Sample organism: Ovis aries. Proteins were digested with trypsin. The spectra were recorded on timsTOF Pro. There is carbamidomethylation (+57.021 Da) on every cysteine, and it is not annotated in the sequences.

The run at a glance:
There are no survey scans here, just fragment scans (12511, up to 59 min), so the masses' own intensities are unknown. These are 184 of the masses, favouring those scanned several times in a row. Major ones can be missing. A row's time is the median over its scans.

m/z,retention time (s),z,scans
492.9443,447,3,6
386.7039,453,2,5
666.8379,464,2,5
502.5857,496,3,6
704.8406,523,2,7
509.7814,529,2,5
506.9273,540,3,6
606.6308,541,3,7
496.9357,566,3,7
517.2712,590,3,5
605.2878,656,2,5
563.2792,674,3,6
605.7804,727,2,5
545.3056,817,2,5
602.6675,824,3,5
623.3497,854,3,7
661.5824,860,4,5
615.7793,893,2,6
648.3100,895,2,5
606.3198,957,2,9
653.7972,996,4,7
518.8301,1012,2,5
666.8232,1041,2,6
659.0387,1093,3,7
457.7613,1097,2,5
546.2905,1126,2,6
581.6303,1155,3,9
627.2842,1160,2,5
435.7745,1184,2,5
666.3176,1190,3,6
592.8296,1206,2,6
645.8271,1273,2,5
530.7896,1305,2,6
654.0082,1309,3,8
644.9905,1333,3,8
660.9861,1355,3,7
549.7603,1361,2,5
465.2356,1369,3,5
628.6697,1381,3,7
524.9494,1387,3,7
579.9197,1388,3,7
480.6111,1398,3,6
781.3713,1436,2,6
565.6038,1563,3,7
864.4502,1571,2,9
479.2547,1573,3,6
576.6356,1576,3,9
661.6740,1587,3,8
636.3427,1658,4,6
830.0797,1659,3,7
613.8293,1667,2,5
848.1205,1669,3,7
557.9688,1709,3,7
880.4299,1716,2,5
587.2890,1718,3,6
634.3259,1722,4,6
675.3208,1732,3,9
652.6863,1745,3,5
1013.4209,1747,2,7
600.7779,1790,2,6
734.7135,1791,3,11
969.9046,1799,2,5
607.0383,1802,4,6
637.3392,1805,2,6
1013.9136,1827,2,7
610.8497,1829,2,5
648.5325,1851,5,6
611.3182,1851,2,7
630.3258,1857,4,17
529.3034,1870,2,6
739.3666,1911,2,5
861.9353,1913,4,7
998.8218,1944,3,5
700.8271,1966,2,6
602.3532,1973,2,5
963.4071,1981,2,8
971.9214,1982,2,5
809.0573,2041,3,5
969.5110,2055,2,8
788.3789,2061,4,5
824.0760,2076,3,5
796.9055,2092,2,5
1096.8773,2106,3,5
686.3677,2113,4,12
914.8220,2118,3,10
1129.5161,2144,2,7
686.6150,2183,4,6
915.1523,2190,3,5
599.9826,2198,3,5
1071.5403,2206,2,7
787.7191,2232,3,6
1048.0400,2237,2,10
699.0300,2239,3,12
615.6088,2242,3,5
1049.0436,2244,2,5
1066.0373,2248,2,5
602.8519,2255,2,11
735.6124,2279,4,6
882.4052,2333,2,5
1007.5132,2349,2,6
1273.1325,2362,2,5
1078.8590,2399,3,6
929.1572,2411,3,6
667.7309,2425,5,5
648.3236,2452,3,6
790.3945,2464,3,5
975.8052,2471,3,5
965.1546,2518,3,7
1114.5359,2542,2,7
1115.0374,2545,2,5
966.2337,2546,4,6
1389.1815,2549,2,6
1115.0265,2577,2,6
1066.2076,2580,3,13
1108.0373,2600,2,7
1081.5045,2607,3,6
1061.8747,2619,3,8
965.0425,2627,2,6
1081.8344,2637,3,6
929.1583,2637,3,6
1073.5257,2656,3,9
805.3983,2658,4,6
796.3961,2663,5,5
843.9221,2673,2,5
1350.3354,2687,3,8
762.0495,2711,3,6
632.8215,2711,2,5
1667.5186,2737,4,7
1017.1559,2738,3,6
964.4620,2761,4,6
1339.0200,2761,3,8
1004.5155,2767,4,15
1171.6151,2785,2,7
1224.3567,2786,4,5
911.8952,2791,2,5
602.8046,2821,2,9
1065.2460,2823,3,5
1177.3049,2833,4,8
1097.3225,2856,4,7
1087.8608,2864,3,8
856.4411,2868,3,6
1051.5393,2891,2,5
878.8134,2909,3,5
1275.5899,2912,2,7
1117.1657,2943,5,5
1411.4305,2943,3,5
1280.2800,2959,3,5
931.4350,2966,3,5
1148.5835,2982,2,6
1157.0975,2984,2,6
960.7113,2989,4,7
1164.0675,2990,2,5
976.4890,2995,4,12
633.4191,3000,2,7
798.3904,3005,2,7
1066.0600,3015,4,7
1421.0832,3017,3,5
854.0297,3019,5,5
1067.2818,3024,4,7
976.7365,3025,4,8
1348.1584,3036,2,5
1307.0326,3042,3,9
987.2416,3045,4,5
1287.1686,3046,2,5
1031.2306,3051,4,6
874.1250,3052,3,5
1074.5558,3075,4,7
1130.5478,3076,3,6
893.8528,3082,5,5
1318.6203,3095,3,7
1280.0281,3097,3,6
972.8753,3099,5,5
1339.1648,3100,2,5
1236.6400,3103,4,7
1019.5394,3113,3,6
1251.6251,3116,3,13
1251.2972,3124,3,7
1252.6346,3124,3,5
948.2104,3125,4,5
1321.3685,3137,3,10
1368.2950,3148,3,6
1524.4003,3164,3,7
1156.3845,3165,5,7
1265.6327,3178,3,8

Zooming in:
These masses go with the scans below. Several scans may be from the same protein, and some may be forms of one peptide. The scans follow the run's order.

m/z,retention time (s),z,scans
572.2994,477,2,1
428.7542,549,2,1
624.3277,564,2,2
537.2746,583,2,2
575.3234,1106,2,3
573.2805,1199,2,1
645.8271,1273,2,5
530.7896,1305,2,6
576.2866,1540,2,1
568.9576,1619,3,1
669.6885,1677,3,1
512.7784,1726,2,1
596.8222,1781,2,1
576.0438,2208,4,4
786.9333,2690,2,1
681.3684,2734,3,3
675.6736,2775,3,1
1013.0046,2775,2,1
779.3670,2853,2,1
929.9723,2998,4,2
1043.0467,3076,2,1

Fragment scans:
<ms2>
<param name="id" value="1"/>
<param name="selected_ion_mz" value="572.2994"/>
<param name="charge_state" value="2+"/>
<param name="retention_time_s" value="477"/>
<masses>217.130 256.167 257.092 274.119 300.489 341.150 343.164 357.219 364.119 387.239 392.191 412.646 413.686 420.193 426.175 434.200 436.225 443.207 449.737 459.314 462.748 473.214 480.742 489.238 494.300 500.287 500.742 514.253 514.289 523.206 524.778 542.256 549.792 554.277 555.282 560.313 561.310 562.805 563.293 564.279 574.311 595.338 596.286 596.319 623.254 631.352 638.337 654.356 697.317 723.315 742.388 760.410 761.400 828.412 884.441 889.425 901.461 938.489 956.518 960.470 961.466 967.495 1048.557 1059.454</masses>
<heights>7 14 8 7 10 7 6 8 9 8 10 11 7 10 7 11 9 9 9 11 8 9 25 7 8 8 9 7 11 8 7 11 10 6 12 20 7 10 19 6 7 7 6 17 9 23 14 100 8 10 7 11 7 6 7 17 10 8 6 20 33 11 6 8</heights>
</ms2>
Leading candidate: WSSKPGNPAAK isolated at M+1
Est. probability: 35%
Source protein: Vinculin (VCL, A0AC11CIP8), if the peptide is right
Peak identities: 500.287 is y5, 654.356 is y7, 956.518 is y10, 274.119 is b2, 489.238 is b4, 938.489 is y10-H2O, 562.805 is precursor-H2O²⁺, 563.293 is precursor-NH3²⁺

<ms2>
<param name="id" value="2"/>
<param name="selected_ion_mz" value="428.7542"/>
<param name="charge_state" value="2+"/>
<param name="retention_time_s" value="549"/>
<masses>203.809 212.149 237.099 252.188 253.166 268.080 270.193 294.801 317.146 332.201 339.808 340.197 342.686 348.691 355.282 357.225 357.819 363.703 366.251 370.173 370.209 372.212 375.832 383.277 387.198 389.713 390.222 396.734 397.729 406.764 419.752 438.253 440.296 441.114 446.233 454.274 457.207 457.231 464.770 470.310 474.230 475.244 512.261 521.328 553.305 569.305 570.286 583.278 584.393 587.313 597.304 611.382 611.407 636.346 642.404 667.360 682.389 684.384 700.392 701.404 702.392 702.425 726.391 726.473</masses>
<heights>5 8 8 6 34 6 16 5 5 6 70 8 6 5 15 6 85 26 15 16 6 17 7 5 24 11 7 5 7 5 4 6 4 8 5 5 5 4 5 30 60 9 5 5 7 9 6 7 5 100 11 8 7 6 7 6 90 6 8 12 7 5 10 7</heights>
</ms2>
Leading candidate: LRISPDR
Est. probability: 99%
Source protein: Macrophage migration inhibitory factor (MIF, Q1ZZU7)
Peak identities: 387.198 is y3, 474.230 is y4, 587.313 is y5, 372.212 is y6²⁺, 270.193 is b2, 383.277 is b3, 470.310 is b4, 682.389 is b6, 370.173 is y3-NH3, 457.207 is y4-NH3, 569.305 is y5-H2O, 570.286 is y5-NH3, 726.391 is y6-NH3, 363.703 is y6-NH3²⁺, 253.166 is b2-NH3, 366.251 is b3-NH3, 355.282 is a3, 419.752 is precursor-H2O²⁺, 357.225 is internal RIS, 454.274 is internal RISP

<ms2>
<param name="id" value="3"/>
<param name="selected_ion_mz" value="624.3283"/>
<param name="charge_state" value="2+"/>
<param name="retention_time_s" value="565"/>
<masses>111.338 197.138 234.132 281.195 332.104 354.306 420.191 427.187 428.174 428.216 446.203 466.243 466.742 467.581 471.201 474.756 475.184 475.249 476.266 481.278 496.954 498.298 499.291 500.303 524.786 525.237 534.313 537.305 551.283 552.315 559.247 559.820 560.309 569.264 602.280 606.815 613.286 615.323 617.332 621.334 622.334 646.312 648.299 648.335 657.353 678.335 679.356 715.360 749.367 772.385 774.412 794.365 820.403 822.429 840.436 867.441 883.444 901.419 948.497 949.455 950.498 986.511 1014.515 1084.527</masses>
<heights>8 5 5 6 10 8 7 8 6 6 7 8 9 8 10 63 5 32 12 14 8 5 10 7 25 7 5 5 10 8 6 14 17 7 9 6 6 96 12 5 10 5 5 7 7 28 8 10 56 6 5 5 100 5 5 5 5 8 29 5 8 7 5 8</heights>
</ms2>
Leading candidate: EAVKAASDELSK
Est. probability: 99%
Source protein: Vinculin (VCL, A0AC11CIP8)
Peak identities: 476.266 is y4, 678.335 is y6, 749.367 is y7, 820.403 is y8, 948.497 is y9, 474.756 is y9²⁺, 499.291 is b5, 657.353 is b7, 772.385 is b8, 901.419 is b9, 1014.515 is b10, 551.283 is b11²⁺, 466.243 is y9-NH3²⁺, 481.278 is b5-H2O, 552.315 is b6-H2O, 1084.527 is b11-NH3, 986.511 is a10, 615.323 is precursor-H2O²⁺, 466.742 is y9-NH3²⁺ M+1

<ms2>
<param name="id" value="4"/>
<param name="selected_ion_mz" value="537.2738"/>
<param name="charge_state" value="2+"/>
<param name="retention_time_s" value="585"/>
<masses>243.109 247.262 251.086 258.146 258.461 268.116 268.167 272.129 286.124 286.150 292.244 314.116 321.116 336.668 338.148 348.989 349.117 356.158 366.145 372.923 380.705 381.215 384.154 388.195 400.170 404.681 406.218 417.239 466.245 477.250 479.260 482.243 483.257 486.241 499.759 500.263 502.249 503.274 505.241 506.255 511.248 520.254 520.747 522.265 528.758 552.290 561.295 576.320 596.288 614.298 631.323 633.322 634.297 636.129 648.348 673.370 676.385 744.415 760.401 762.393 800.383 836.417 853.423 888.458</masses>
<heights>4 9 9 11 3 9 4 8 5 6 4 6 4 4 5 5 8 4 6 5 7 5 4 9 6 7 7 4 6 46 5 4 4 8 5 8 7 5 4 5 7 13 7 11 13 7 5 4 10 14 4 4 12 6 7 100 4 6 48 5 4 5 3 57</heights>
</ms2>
Leading candidate: GQGASPVAMQK
Est. probability: 99%
Source protein: Vinculin (VCL, A0AC11CIP8)
Peak identities: 406.218 is y3, 477.250 is y4, 576.320 is y5, 673.370 is y6, 760.401 is y7, 380.705 is y7²⁺, 888.458 is y9, 243.109 is b3, 258.146 is y2-NH3, 499.759 is y10-H2O²⁺, 384.154 is b5-NH3, 528.758 is precursor-NH3²⁺, 268.167 is internal PVA

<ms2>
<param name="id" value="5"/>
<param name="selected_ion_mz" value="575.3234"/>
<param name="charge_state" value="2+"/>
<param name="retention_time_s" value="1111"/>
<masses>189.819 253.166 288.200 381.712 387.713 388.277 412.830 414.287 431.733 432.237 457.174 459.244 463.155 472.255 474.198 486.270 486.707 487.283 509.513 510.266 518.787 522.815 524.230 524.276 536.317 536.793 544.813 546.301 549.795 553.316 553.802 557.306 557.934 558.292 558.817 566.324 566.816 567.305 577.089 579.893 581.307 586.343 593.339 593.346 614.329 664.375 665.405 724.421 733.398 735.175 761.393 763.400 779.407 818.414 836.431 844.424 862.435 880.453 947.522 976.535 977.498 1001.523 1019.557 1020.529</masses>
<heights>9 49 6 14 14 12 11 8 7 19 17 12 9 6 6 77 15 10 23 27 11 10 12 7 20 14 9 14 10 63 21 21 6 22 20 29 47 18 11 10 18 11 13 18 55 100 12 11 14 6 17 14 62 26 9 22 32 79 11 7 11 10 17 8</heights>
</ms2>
Leading candidate: IRTDAGFTLR
Est. probability: 99%
Source protein: Vinculin (VCL, A0AC11CIP8)
Peak identities: 288.200 is y2, 536.317 is y4, 593.339 is y5, 664.375 is y6, 779.407 is y7, 880.453 is y8, 518.787 is y9²⁺, 486.270 is b4, 557.306 is b5, 614.329 is b6, 761.393 is b7, 862.435 is b8, 431.733 is b8²⁺, 510.266 is y9-NH3²⁺, 253.166 is b2-NH3, 844.424 is b8-H2O, 733.398 is a7, 566.324 is precursor-H2O²⁺, 566.816 is precursor-NH3²⁺

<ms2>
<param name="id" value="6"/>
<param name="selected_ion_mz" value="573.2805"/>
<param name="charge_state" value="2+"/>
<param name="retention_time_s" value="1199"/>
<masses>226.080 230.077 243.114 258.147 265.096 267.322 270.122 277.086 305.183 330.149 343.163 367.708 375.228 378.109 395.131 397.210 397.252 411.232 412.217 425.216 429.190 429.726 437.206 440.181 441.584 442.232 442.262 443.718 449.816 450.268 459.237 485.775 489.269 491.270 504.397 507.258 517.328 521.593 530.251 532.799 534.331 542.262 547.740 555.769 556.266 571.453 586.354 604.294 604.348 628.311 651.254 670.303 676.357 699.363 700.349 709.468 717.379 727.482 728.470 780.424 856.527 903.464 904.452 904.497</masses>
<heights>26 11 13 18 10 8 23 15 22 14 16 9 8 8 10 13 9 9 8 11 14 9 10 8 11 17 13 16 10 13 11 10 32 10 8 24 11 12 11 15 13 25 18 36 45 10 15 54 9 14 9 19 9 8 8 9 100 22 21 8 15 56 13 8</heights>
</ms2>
Leading candidate: NQWIDNVEK
Est. probability: 99%
Source protein: Vinculin (VCL, A0AC11CIP8)
Peak identities: 375.228 is y3, 489.269 is y4, 604.294 is y5, 717.379 is y6, 903.464 is y7, 429.190 is b3, 542.262 is b4, 258.147 is y2-H2O, 699.363 is y6-H2O, 700.349 is y6-NH3, 443.718 is y7-NH3²⁺, 507.258 is y8-H2O²⁺, 226.080 is b2-NH3, 343.163 is internal IDN, 442.232 is internal IDNV

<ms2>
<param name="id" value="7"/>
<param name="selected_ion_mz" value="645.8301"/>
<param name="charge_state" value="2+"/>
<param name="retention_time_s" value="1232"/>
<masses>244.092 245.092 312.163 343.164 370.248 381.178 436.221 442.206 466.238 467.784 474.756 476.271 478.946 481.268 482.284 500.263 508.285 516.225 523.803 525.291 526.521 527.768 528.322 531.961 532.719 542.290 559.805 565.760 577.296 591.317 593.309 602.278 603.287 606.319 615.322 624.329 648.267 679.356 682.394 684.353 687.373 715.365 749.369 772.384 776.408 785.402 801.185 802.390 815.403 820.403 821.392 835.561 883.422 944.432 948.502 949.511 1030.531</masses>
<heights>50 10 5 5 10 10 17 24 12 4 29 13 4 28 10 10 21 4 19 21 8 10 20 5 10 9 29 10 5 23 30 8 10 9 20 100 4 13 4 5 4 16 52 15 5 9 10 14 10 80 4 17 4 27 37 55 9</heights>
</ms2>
Compared with scan 3, the neutral mass is about 43.00 Da heavier. Shared peaks include that scan's y4, y7, y8, y9 and y9²⁺. Moved by the same mass: scan 3's b5 to 542.290, b8 to 815.403, b9 to 944.432.
Leading candidate: [Carbamyl]-EAVKAASDELSK
Est. probability: 90%
Source protein: Vinculin (VCL, A0AC11CIP8)
Peak identities: 476.271 is y4, 749.369 is y7, 820.403 is y8, 948.502 is y9, 474.756 is y9²⁺, 559.805 is y11²⁺, 244.092 is b2, 343.164 is b3, 542.290 is b5, 815.403 is b8, 944.432 is b9, 802.390 is y8-H2O, 466.238 is y9-NH3²⁺, 1030.531 is y10-NH3, 370.248 is internal AVKA

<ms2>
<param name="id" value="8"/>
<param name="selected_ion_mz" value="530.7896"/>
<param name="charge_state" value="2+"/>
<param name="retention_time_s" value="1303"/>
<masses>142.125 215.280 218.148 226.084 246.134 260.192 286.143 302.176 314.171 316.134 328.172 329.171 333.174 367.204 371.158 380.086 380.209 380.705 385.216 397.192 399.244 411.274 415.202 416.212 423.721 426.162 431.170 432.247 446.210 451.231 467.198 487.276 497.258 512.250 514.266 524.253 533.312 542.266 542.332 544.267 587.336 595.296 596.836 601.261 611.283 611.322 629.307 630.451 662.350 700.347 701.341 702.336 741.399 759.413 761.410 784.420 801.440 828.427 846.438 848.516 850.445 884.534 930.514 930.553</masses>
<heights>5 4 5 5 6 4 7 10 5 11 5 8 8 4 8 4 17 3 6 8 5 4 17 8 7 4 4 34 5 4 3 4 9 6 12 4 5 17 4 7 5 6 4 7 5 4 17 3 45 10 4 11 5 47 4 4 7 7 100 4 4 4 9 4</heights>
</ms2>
Leading candidate: TISPMVVDAK
Est. probability: 99%
Source protein: Vinculin (VCL, A0AC11CIP8)
Peak identities: 218.148 is y2, 333.174 is y3, 432.247 is y4, 662.350 is y6, 759.413 is y7, 380.209 is y7²⁺, 846.438 is y8, 423.721 is y8²⁺, 302.176 is b3, 741.399 is y7-H2O, 828.427 is y8-H2O, 415.202 is y8-NH3²⁺, 512.250 is b5-H2O, 611.322 is b6-H2O, 314.171 is internal VVD, 316.134 is internal SPM, 542.266 is internal PMVVD

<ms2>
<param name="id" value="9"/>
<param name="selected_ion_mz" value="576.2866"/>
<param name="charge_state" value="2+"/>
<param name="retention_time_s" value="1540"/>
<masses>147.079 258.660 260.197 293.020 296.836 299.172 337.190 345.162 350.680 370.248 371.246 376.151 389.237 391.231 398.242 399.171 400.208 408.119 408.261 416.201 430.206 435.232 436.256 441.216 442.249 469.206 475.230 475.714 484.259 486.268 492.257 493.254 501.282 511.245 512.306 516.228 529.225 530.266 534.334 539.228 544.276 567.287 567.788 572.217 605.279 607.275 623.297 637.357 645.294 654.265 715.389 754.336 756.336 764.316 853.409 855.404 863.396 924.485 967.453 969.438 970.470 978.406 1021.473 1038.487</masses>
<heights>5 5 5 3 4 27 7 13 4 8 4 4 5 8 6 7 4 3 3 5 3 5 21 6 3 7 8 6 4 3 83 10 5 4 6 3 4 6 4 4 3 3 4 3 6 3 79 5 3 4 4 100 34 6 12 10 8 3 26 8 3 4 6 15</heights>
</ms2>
Leading candidate: LANVMMGPYR
Est. probability: 99%
Source protein: Vinculin (VCL, A0AC11CIP8)
Peak identities: 435.232 is y3, 492.257 is y4, 623.297 is y5, 754.336 is y6, 853.409 is y7, 967.453 is y8, 1038.487 is y9, 299.172 is b3, 398.242 is b4, 475.230 is y4-NH3, 475.714 is y8-NH3²⁺, 1021.473 is y9-NH3, 370.248 is a4, 567.287 is precursor-H2O²⁺, 345.162 is internal NVM, 567.788 is precursor-H2O²⁺ M+1

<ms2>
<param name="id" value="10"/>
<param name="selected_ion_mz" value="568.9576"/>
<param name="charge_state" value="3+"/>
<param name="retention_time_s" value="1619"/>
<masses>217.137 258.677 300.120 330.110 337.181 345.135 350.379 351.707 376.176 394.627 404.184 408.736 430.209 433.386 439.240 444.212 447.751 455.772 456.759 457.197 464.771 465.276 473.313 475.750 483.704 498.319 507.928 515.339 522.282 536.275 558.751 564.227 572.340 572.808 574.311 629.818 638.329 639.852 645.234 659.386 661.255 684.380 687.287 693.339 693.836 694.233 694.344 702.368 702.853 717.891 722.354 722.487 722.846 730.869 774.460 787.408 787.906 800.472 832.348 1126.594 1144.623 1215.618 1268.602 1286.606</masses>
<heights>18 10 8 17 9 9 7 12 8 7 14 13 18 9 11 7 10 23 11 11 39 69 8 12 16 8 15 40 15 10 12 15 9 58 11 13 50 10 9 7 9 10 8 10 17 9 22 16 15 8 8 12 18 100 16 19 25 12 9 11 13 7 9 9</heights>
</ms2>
Leading candidate: MLGQMTDQVADLRAR
Est. probability: 99%
Source protein: Vinculin (VCL, A0AC11CIP8)
Peak identities: 515.339 is y4, 800.472 is y7, 464.771 is y8²⁺, 522.282 is y9²⁺, 1144.623 is y10, 572.808 is y10²⁺, 638.329 is y11²⁺, 702.368 is y12²⁺, 730.869 is y13²⁺, 787.408 is y14²⁺, 430.209 is b4, 498.319 is y4-NH3, 684.380 is y6-NH3, 455.772 is y8-H2O²⁺, 1126.594 is y10-H2O, 629.818 is y11-NH3²⁺, 693.339 is y12-H2O²⁺, 693.836 is y12-NH3²⁺, 722.354 is y13-NH3²⁺, 217.137 is a2, 444.212 is internal TDQV, 694.344 is y12-NH3²⁺ M+1, 787.906 is y14²⁺ M+1

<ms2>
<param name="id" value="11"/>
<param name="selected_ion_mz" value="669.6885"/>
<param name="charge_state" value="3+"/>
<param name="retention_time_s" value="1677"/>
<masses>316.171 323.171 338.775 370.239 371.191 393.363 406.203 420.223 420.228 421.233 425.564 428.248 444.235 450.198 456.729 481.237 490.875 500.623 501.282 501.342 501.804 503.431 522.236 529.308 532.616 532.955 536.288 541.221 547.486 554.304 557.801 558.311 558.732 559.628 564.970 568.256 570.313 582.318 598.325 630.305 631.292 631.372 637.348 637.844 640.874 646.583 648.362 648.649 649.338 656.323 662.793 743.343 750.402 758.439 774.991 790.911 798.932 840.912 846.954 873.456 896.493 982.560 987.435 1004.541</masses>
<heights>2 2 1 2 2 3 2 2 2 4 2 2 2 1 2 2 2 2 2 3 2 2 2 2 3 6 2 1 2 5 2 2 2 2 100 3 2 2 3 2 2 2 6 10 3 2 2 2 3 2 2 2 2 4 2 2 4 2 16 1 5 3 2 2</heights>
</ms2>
Leading candidate: SQVPPGPAPPLQFHPQGPR
Est. probability: 60%
Source protein: a variant or close relative of Amine oxidase (JEQ12_002717, A0A836A0U1), if the peptide is right
Peak identities: 554.304 is y5, 637.348 is y11²⁺, 846.954 is y16²⁺, 564.970 is y16³⁺, 896.493 is y17²⁺

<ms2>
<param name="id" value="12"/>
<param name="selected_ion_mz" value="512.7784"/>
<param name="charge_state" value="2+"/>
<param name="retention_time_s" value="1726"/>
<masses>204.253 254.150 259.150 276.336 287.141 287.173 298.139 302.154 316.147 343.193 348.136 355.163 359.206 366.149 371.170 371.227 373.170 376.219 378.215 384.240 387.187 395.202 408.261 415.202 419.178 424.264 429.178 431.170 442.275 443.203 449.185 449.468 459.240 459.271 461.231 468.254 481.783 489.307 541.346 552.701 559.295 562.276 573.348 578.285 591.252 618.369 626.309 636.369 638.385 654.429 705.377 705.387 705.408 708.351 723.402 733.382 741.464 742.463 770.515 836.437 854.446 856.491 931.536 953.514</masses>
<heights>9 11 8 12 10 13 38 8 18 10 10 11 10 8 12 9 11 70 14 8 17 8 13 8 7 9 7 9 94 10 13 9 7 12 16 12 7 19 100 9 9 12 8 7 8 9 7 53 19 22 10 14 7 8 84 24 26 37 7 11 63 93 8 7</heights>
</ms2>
Leading candidate: AVMSFLTQK
Est. probability: 99%
Source protein: Amine oxidase (JEQ12_002717, A0A836A0U1)
Peak identities: 376.219 is y3, 489.307 is y4, 636.369 is y5, 723.402 is y6, 854.446 is y7, 953.514 is y8, 302.154 is b3, 618.369 is y5-H2O, 705.387 is y6-H2O, 836.437 is y7-H2O, 468.254 is y8-H2O²⁺, 348.136 is internal MSF-H2O, 366.149 is internal MSF

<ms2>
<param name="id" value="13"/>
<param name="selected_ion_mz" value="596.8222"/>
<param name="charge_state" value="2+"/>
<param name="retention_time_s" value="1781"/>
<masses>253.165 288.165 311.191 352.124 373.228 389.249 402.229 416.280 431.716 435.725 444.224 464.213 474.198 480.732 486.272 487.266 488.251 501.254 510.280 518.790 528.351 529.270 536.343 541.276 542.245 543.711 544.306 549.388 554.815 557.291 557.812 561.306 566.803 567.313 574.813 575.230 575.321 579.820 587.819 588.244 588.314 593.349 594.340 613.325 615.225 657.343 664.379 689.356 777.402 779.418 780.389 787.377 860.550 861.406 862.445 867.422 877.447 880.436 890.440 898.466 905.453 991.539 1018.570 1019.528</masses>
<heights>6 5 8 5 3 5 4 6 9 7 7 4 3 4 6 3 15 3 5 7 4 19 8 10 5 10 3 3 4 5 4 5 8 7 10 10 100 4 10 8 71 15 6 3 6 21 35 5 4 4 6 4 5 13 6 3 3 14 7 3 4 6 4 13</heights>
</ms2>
Relative to scan 5, the neutral mass is about 43.00 Da heavier. Recurring here: scan 5's y5, y6, y7, y8 and y9²⁺. Moved by the same mass: scan 5's b4 to 529.270, b6 to 657.343, b8 to 905.453.
Leading candidate: [Carbamyl]-IRTDAGFTLR
Est. probability: 75%
Source protein: Vinculin (VCL, A0AC11CIP8), if the peptide is right
Peak identities: 389.249 is y3, 593.349 is y5, 664.379 is y6, 779.418 is y7, 880.436 is y8, 518.790 is y9²⁺, 529.270 is b4, 657.343 is b6, 905.453 is b8, 575.321 is y5-H2O, 288.165 is y5-H2O²⁺, 862.445 is y8-H2O, 431.716 is y8-H2O²⁺, 1019.528 is y9-NH3, 510.280 is y9-NH3²⁺, 787.377 is b7-NH3, 444.224 is b8-H2O²⁺, 501.254 is b9-NH3²⁺, 587.819 is precursor-H2O²⁺, 588.314 is precursor-NH3²⁺

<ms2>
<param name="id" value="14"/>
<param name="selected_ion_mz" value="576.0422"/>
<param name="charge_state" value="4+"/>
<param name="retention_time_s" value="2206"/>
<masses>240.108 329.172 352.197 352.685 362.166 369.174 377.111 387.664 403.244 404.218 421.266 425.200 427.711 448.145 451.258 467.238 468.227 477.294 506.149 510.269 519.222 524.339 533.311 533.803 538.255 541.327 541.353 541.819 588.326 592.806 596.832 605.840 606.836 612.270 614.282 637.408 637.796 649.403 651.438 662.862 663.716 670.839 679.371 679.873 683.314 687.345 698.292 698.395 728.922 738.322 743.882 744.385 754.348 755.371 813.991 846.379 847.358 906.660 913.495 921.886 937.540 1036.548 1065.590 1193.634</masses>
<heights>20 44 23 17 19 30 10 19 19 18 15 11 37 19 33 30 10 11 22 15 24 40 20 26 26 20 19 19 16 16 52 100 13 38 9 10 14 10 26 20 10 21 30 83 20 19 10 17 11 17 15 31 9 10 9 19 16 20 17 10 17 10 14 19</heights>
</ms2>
Leading candidate: TLHDAFCVFEQNQGLPLRR
Est. probability: 90%
Source protein: Amine oxidase (JEQ12_002717, A0A836A0U1)
Peak identities: 541.353 is y4, 477.294 is y8²⁺, 605.840 is y10²⁺, 679.371 is y11²⁺, 352.197 is b3, 538.255 is b5, 524.339 is y4-NH3, 637.408 is y5-NH3, 1193.634 is y10-NH3, 596.832 is y10-H2O²⁺, 510.269 is a5, 519.222 is internal FEQN

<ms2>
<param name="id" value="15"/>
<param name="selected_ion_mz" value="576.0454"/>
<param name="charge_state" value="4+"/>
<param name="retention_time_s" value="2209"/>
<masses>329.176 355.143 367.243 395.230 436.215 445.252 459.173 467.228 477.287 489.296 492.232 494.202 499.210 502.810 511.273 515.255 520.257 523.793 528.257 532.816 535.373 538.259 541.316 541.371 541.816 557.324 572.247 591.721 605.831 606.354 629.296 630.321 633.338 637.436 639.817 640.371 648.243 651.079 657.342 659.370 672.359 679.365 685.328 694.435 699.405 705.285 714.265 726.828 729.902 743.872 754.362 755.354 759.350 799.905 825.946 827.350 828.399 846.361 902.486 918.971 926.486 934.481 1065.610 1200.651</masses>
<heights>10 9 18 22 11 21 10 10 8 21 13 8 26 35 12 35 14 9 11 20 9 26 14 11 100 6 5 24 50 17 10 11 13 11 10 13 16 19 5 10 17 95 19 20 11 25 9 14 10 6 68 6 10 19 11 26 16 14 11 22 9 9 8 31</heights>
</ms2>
The same precursor as scan 14 and at about the same time. Recurring here: scan 14's b5, y8²⁺, y10²⁺ and y11²⁺.
Leading candidate: TLHDAFCVFEQNQGLPLRR
Est. probability: 90%
Source protein: Amine oxidase (JEQ12_002717, A0A836A0U1)
Peak identities: 477.287 is y8²⁺, 541.316 is y9²⁺, 605.831 is y10²⁺, 679.365 is y11²⁺, 467.228 is b4, 538.259 is b5, 685.328 is b6, 694.435 is y6-NH3, 799.905 is y13-H2O²⁺, 520.257 is b5-H2O, 827.350 is b7-H2O, 367.243 is internal PLR

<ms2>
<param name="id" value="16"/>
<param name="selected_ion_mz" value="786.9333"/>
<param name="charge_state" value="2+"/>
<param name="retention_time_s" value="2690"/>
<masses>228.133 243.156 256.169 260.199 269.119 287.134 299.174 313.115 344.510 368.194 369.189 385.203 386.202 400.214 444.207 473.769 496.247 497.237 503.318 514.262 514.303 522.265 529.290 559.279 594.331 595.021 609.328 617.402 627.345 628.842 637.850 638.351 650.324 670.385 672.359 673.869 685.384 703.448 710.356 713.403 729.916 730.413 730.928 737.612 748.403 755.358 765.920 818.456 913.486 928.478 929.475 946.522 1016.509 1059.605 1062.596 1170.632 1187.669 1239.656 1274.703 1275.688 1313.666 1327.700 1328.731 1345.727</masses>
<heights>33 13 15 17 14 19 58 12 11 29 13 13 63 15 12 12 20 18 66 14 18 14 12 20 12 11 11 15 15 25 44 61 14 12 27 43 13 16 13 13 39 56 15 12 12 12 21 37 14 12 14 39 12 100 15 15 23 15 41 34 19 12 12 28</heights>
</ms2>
Leading candidate: [Carbamyl]-ALASQLQDSLKDLK
Est. probability: 90%
Source protein: Vinculin (VCL, A0AC11CIP8)
Peak identities: 260.199 is y2, 503.318 is y4, 703.448 is y6, 818.456 is y7, 946.522 is y8, 473.769 is y8²⁺, 1059.605 is y9, 1187.669 is y10, 594.331 is y10²⁺, 1274.703 is y11, 637.850 is y11²⁺, 1345.727 is y12, 729.916 is y13²⁺, 228.133 is b2, 299.174 is b3, 386.202 is b4, 514.262 is b5, 627.345 is b6, 1313.666 is b12, 929.475 is y8-NH3, 1170.632 is y10-NH3, 628.842 is y11-H2O²⁺, 1327.700 is y12-H2O, 368.194 is b4-H2O, 496.247 is b5-H2O, 497.237 is b5-NH3, 609.328 is b6-H2O, 287.134 is internal ASQ, 444.207 is internal LQDS, 638.351 is y11²⁺ M+1, 730.413 is y13²⁺ M+1

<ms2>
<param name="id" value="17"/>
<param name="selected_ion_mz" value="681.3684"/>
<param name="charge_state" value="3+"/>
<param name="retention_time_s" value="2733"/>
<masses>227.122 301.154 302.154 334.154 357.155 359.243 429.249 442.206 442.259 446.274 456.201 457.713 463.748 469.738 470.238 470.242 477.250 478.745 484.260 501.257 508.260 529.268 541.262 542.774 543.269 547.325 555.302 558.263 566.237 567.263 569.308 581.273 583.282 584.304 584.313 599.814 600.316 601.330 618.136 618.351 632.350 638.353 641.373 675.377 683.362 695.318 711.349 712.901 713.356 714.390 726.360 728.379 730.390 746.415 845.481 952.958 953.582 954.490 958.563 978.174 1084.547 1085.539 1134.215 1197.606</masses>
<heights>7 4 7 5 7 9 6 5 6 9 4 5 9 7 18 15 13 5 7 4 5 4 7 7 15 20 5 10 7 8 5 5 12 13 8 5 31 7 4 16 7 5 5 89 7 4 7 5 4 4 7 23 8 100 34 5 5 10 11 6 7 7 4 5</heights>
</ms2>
Leading candidate: VAMANIQPQMLVAGATSIAR
Est. probability: 99%
Source protein: Vinculin (VCL, A0AC11CIP8)
Peak identities: 359.243 is y3, 446.274 is y4, 547.325 is y5, 618.351 is y6, 675.377 is y7, 746.415 is y8, 845.481 is y9, 958.563 is y10, 302.154 is b3, 600.316 is b6, 728.379 is b7, 1084.547 is b10, 1197.606 is b11, 429.249 is y4-NH3, 601.330 is y6-NH3, 712.901 is y14-H2O²⁺, 583.282 is b6-NH3, 711.349 is b7-NH3, 470.242 is internal PQML, 569.308 is internal PQMLV

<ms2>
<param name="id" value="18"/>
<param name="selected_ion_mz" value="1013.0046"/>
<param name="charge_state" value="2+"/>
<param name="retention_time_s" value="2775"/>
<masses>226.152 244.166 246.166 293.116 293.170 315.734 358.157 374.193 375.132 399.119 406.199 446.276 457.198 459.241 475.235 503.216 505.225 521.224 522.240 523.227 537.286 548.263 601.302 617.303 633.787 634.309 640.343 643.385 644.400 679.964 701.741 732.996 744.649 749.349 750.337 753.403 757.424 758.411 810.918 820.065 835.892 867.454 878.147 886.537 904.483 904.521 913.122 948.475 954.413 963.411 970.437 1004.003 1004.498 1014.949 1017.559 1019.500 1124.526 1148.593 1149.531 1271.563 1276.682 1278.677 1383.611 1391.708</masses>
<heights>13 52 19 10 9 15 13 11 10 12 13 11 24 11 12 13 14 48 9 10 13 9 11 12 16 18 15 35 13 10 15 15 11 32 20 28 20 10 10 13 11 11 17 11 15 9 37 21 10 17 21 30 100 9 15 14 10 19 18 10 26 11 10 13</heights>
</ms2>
Leading candidate: EYLDIDQMIFDRELPK
Est. probability: 99%
Source protein: Amine oxidase (JEQ12_002717, A0A836A0U1)
Peak identities: 244.166 is y2, 757.424 is y6, 904.483 is y7, 1017.559 is y8, 1148.593 is y9, 1276.682 is y10, 1391.708 is y11, 948.475 is y15²⁺, 293.116 is b2, 406.199 is b3, 521.224 is b4, 634.309 is b5, 749.349 is b6, 1383.611 is b11, 503.216 is b4-H2O, 1004.003 is precursor-H2O²⁺, 1004.498 is precursor-NH3²⁺, 375.132 is internal DQM

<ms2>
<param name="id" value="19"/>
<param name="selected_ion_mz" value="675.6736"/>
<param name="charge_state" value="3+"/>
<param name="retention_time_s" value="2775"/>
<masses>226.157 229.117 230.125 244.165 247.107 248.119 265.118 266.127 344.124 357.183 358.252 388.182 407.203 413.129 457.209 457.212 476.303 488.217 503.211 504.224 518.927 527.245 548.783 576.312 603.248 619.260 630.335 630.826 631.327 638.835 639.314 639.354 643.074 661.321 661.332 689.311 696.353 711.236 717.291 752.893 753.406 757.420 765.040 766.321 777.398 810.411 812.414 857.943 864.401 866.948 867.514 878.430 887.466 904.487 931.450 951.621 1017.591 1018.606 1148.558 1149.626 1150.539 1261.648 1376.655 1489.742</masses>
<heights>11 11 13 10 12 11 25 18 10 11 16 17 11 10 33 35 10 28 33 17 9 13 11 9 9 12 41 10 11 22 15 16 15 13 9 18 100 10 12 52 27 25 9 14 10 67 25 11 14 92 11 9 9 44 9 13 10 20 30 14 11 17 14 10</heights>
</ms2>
Same neutral mass as scan 18, at another charge and at about the same time. The peaks in common include that scan's y2, y6 and y7.
Leading candidate: EYLDIDQMIFDRELPK
Est. probability: 99%
Source protein: Amine oxidase (JEQ12_002717, A0A836A0U1)
Peak identities: 244.165 is y2, 757.420 is y6, 904.487 is y7, 638.835 is y10²⁺, 696.353 is y11²⁺, 752.893 is y12²⁺, 810.411 is y13²⁺, 866.948 is y14²⁺, 226.157 is y2-H2O, 887.466 is y7-NH3, 857.943 is y14-H2O²⁺, 388.182 is b3-H2O, 503.211 is b4-H2O, 265.118 is a2, 229.117 is internal LD, 488.217 is internal IDQM

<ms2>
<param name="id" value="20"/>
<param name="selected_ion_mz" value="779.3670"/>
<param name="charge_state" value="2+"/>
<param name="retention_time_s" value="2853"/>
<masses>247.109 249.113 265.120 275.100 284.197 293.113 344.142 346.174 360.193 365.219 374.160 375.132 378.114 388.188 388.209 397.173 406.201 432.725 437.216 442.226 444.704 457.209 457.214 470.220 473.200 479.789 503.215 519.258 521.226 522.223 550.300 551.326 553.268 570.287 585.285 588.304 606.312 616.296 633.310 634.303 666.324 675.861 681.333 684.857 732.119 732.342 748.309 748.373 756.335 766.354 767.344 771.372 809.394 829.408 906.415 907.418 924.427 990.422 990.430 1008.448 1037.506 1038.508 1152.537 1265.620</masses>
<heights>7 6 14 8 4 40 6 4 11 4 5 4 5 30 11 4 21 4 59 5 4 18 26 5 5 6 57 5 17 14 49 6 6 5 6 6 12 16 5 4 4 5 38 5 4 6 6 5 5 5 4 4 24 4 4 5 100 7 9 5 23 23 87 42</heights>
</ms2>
Compared with scan 18, this peptide measures about 467.28 Da lighter. Recurring here: that scan's b2, b3, b4 and b5. Moved by the same mass: scan 18's y7 to 437.216 (y3 here), y9 to 681.333 (y5 here), y10 to 809.394 (y6 here), y11 to 924.427 (y7 here).
Leading candidate: EYLDIDQMIFDR
Est. probability: 99%
Source protein: Amine oxidase (JEQ12_002717, A0A836A0U1)
Peak identities: 437.216 is y3, 550.300 is y4, 681.333 is y5, 809.394 is y6, 924.427 is y7, 1037.506 is y8, 519.258 is y8²⁺, 1152.537 is y9, 1265.620 is y10, 633.310 is y10²⁺, 293.113 is b2, 406.201 is b3, 521.226 is b4, 634.303 is b5, 1008.448 is b8, 906.415 is y7-H2O, 275.100 is b2-H2O, 388.188 is b3-H2O, 503.215 is b4-H2O, 616.296 is b5-H2O, 990.422 is b8-H2O, 265.120 is a2, 606.312 is a5, 375.132 is internal DQM, 1038.508 is y8 M+1

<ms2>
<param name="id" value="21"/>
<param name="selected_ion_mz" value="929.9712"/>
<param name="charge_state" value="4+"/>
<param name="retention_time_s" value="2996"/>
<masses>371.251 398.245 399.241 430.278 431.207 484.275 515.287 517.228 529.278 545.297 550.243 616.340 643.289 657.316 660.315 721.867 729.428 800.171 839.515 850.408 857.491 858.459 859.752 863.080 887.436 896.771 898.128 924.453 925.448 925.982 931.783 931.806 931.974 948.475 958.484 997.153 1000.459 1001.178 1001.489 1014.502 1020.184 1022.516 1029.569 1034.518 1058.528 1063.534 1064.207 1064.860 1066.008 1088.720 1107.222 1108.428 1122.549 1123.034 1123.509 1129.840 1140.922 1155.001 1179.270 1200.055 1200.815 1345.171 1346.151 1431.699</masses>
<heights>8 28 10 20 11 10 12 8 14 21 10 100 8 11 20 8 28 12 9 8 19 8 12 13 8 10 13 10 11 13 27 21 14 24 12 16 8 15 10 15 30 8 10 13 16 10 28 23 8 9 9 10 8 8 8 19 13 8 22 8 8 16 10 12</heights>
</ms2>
Leading candidate: LANVMMGPYRQDLLAQCDRVDQLTAQLADLAAR
Est. probability: 90%
Source protein: Vinculin (VCL, A0AC11CIP8)
Peak identities: 430.278 is y4, 545.297 is y5, 616.340 is y6, 729.428 is y7, 857.491 is y8, 1029.569 is y10, 515.287 is y10²⁺, 958.484 is y17²⁺, 1022.516 is y18²⁺, 1063.534 is y28³⁺, 1107.222 is y29³⁺, 398.245 is b4, 529.278 is b5, 660.315 is b6, 896.771 is b23³⁺, 1034.518 is b27³⁺, 643.289 is b6-NH3

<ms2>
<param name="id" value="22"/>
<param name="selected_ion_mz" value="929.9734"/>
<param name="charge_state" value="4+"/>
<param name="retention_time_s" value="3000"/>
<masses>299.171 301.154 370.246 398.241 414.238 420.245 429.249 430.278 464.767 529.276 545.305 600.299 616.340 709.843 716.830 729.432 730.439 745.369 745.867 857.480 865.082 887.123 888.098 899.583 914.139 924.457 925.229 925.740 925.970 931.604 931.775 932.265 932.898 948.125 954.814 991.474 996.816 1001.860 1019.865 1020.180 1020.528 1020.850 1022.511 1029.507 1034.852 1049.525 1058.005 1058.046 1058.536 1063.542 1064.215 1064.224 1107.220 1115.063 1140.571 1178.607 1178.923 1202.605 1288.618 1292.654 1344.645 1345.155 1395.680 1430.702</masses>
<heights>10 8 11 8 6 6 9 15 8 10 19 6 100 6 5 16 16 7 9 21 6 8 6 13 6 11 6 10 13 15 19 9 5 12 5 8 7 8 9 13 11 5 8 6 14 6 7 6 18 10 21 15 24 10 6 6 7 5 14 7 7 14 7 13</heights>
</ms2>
The same precursor as scan 21 and at about the same time. Shared peaks include scan 21's y4, y5, y6, y7, y8, y18²⁺, y28³⁺ and y29³⁺.
Leading candidate: LANVMMGPYRQDLLAQCDRVDQLTAQLADLAAR
Est. probability: 99%
Source protein: Vinculin (VCL, A0AC11CIP8)
Peak identities: 430.278 is y4, 545.305 is y5, 616.340 is y6, 729.432 is y7, 857.480 is y8, 429.249 is y8²⁺, 464.767 is y9²⁺, 1022.511 is y18²⁺, 1058.046 is y19²⁺, 1292.654 is y23²⁺, 914.139 is y24³⁺, 1019.865 is y27³⁺, 1063.542 is y28³⁺, 1107.220 is y29³⁺, 299.171 is b3, 398.241 is b4, 529.276 is b5, 745.369 is b13²⁺, 1344.645 is b23²⁺, 1430.702 is b25²⁺, 996.816 is b26³⁺, 420.245 is y8-H2O²⁺, 1049.525 is y19-NH3²⁺, 370.246 is a4, 414.238 is internal QLTA, 745.867 is b13²⁺ M+1, 1345.155 is b23²⁺ M+1

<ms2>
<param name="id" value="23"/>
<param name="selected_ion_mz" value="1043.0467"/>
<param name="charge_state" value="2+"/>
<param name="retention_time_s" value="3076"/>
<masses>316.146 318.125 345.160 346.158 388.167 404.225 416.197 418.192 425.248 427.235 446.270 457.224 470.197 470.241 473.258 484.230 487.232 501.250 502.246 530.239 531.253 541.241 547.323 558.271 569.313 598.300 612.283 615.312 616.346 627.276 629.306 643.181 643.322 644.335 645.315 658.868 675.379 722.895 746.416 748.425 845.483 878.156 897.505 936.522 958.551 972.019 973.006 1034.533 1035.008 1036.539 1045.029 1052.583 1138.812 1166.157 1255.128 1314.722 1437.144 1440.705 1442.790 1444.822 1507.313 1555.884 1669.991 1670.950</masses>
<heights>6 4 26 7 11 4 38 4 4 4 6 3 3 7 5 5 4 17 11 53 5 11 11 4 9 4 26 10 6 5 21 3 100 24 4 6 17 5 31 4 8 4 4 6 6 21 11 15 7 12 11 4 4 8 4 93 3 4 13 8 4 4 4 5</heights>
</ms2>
Compared with scan 17, this peptide measures about 43.00 Da heavier. Recurring here: scan 17's y4, y5, y7, y8 and y9. Shifted by that mass: that scan's b6 to 643.322.
Leading candidate: [Carbamyl]-VAMANIQPQMLVAGATSIAR
Est. probability: 90%
Source protein: Vinculin (VCL, A0AC11CIP8)
Peak identities: 446.270 is y4, 547.323 is y5, 675.379 is y7, 746.416 is y8, 845.483 is y9, 1314.722 is y13, 1442.790 is y14, 1555.884 is y15, 972.019 is y19²⁺, 345.160 is b3, 416.197 is b4, 530.239 is b5, 643.322 is b6, 502.246 is a5, 1034.533 is precursor-NH3²⁺, 388.167 is internal AMAN, 470.241 is internal PQML, 569.313 is internal PQMLV

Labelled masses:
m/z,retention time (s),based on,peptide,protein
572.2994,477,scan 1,WSSKPGNPAAK isolated at M+1 (only a guess),"VCL, if the peptide is right"
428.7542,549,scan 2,LRISPDR,MIF
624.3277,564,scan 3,EAVKAASDELSK,VCL
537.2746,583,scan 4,GQGASPVAMQK,VCL
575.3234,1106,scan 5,IRTDAGFTLR,VCL
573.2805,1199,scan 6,NQWIDNVEK,VCL
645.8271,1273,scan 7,[Carbamyl]-EAVKAASDELSK,VCL
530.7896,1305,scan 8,TISPMVVDAK,VCL
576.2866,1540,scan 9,LANVMMGPYR,VCL
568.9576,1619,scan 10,MLGQMTDQVADLRAR,VCL
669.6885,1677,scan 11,SQVPPGPAPPLQFHPQGPR (uncertain),"a variant or close relative of Amine oxidase (A0A836A0U1), if the peptide is right"
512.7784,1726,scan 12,AVMSFLTQK,Amine oxidase (A0A836A0U1)
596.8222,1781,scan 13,[Carbamyl]-IRTDAGFTLR (uncertain),"VCL, if the peptide is right"
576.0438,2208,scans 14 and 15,TLHDAFCVFEQNQGLPLRR,Amine oxidase (A0A836A0U1)
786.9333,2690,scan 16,[Carbamyl]-ALASQLQDSLKDLK,VCL
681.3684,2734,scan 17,VAMANIQPQMLVAGATSIAR,VCL
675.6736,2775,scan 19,EYLDIDQMIFDRELPK,Amine oxidase (A0A836A0U1)
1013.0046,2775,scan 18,EYLDIDQMIFDRELPK,Amine oxidase (A0A836A0U1)
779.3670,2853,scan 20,EYLDIDQMIFDR,Amine oxidase (A0A836A0U1)
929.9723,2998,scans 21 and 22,LANVMMGPYRQDLLAQCDRVDQLTAQLADLAAR,VCL
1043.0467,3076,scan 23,[Carbamyl]-VAMANIQPQMLVAGATSIAR,VCL

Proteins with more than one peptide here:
- Scans 3, 4, 5, 6, 7, 8, 9, 10, 16, 17, 21, 22 and 23: 10 peptides of Vinculin (VCL, A0AC11CIP8). These scans cover residues 327-352, 529-561, 571-584, 700-708, 739-758, 781-802 and 1116-1125 of its 1134 residues. Scans 1 and 13 may belong here too.
- Scans 12, 14, 15, 18, 19 and 20: 4 peptides of Amine oxidase (JEQ12_002717, A0A836A0U1). These scans cover residues 70-78, 175-190 and 424-442 of its 763 residues. Scan 11 may belong here too.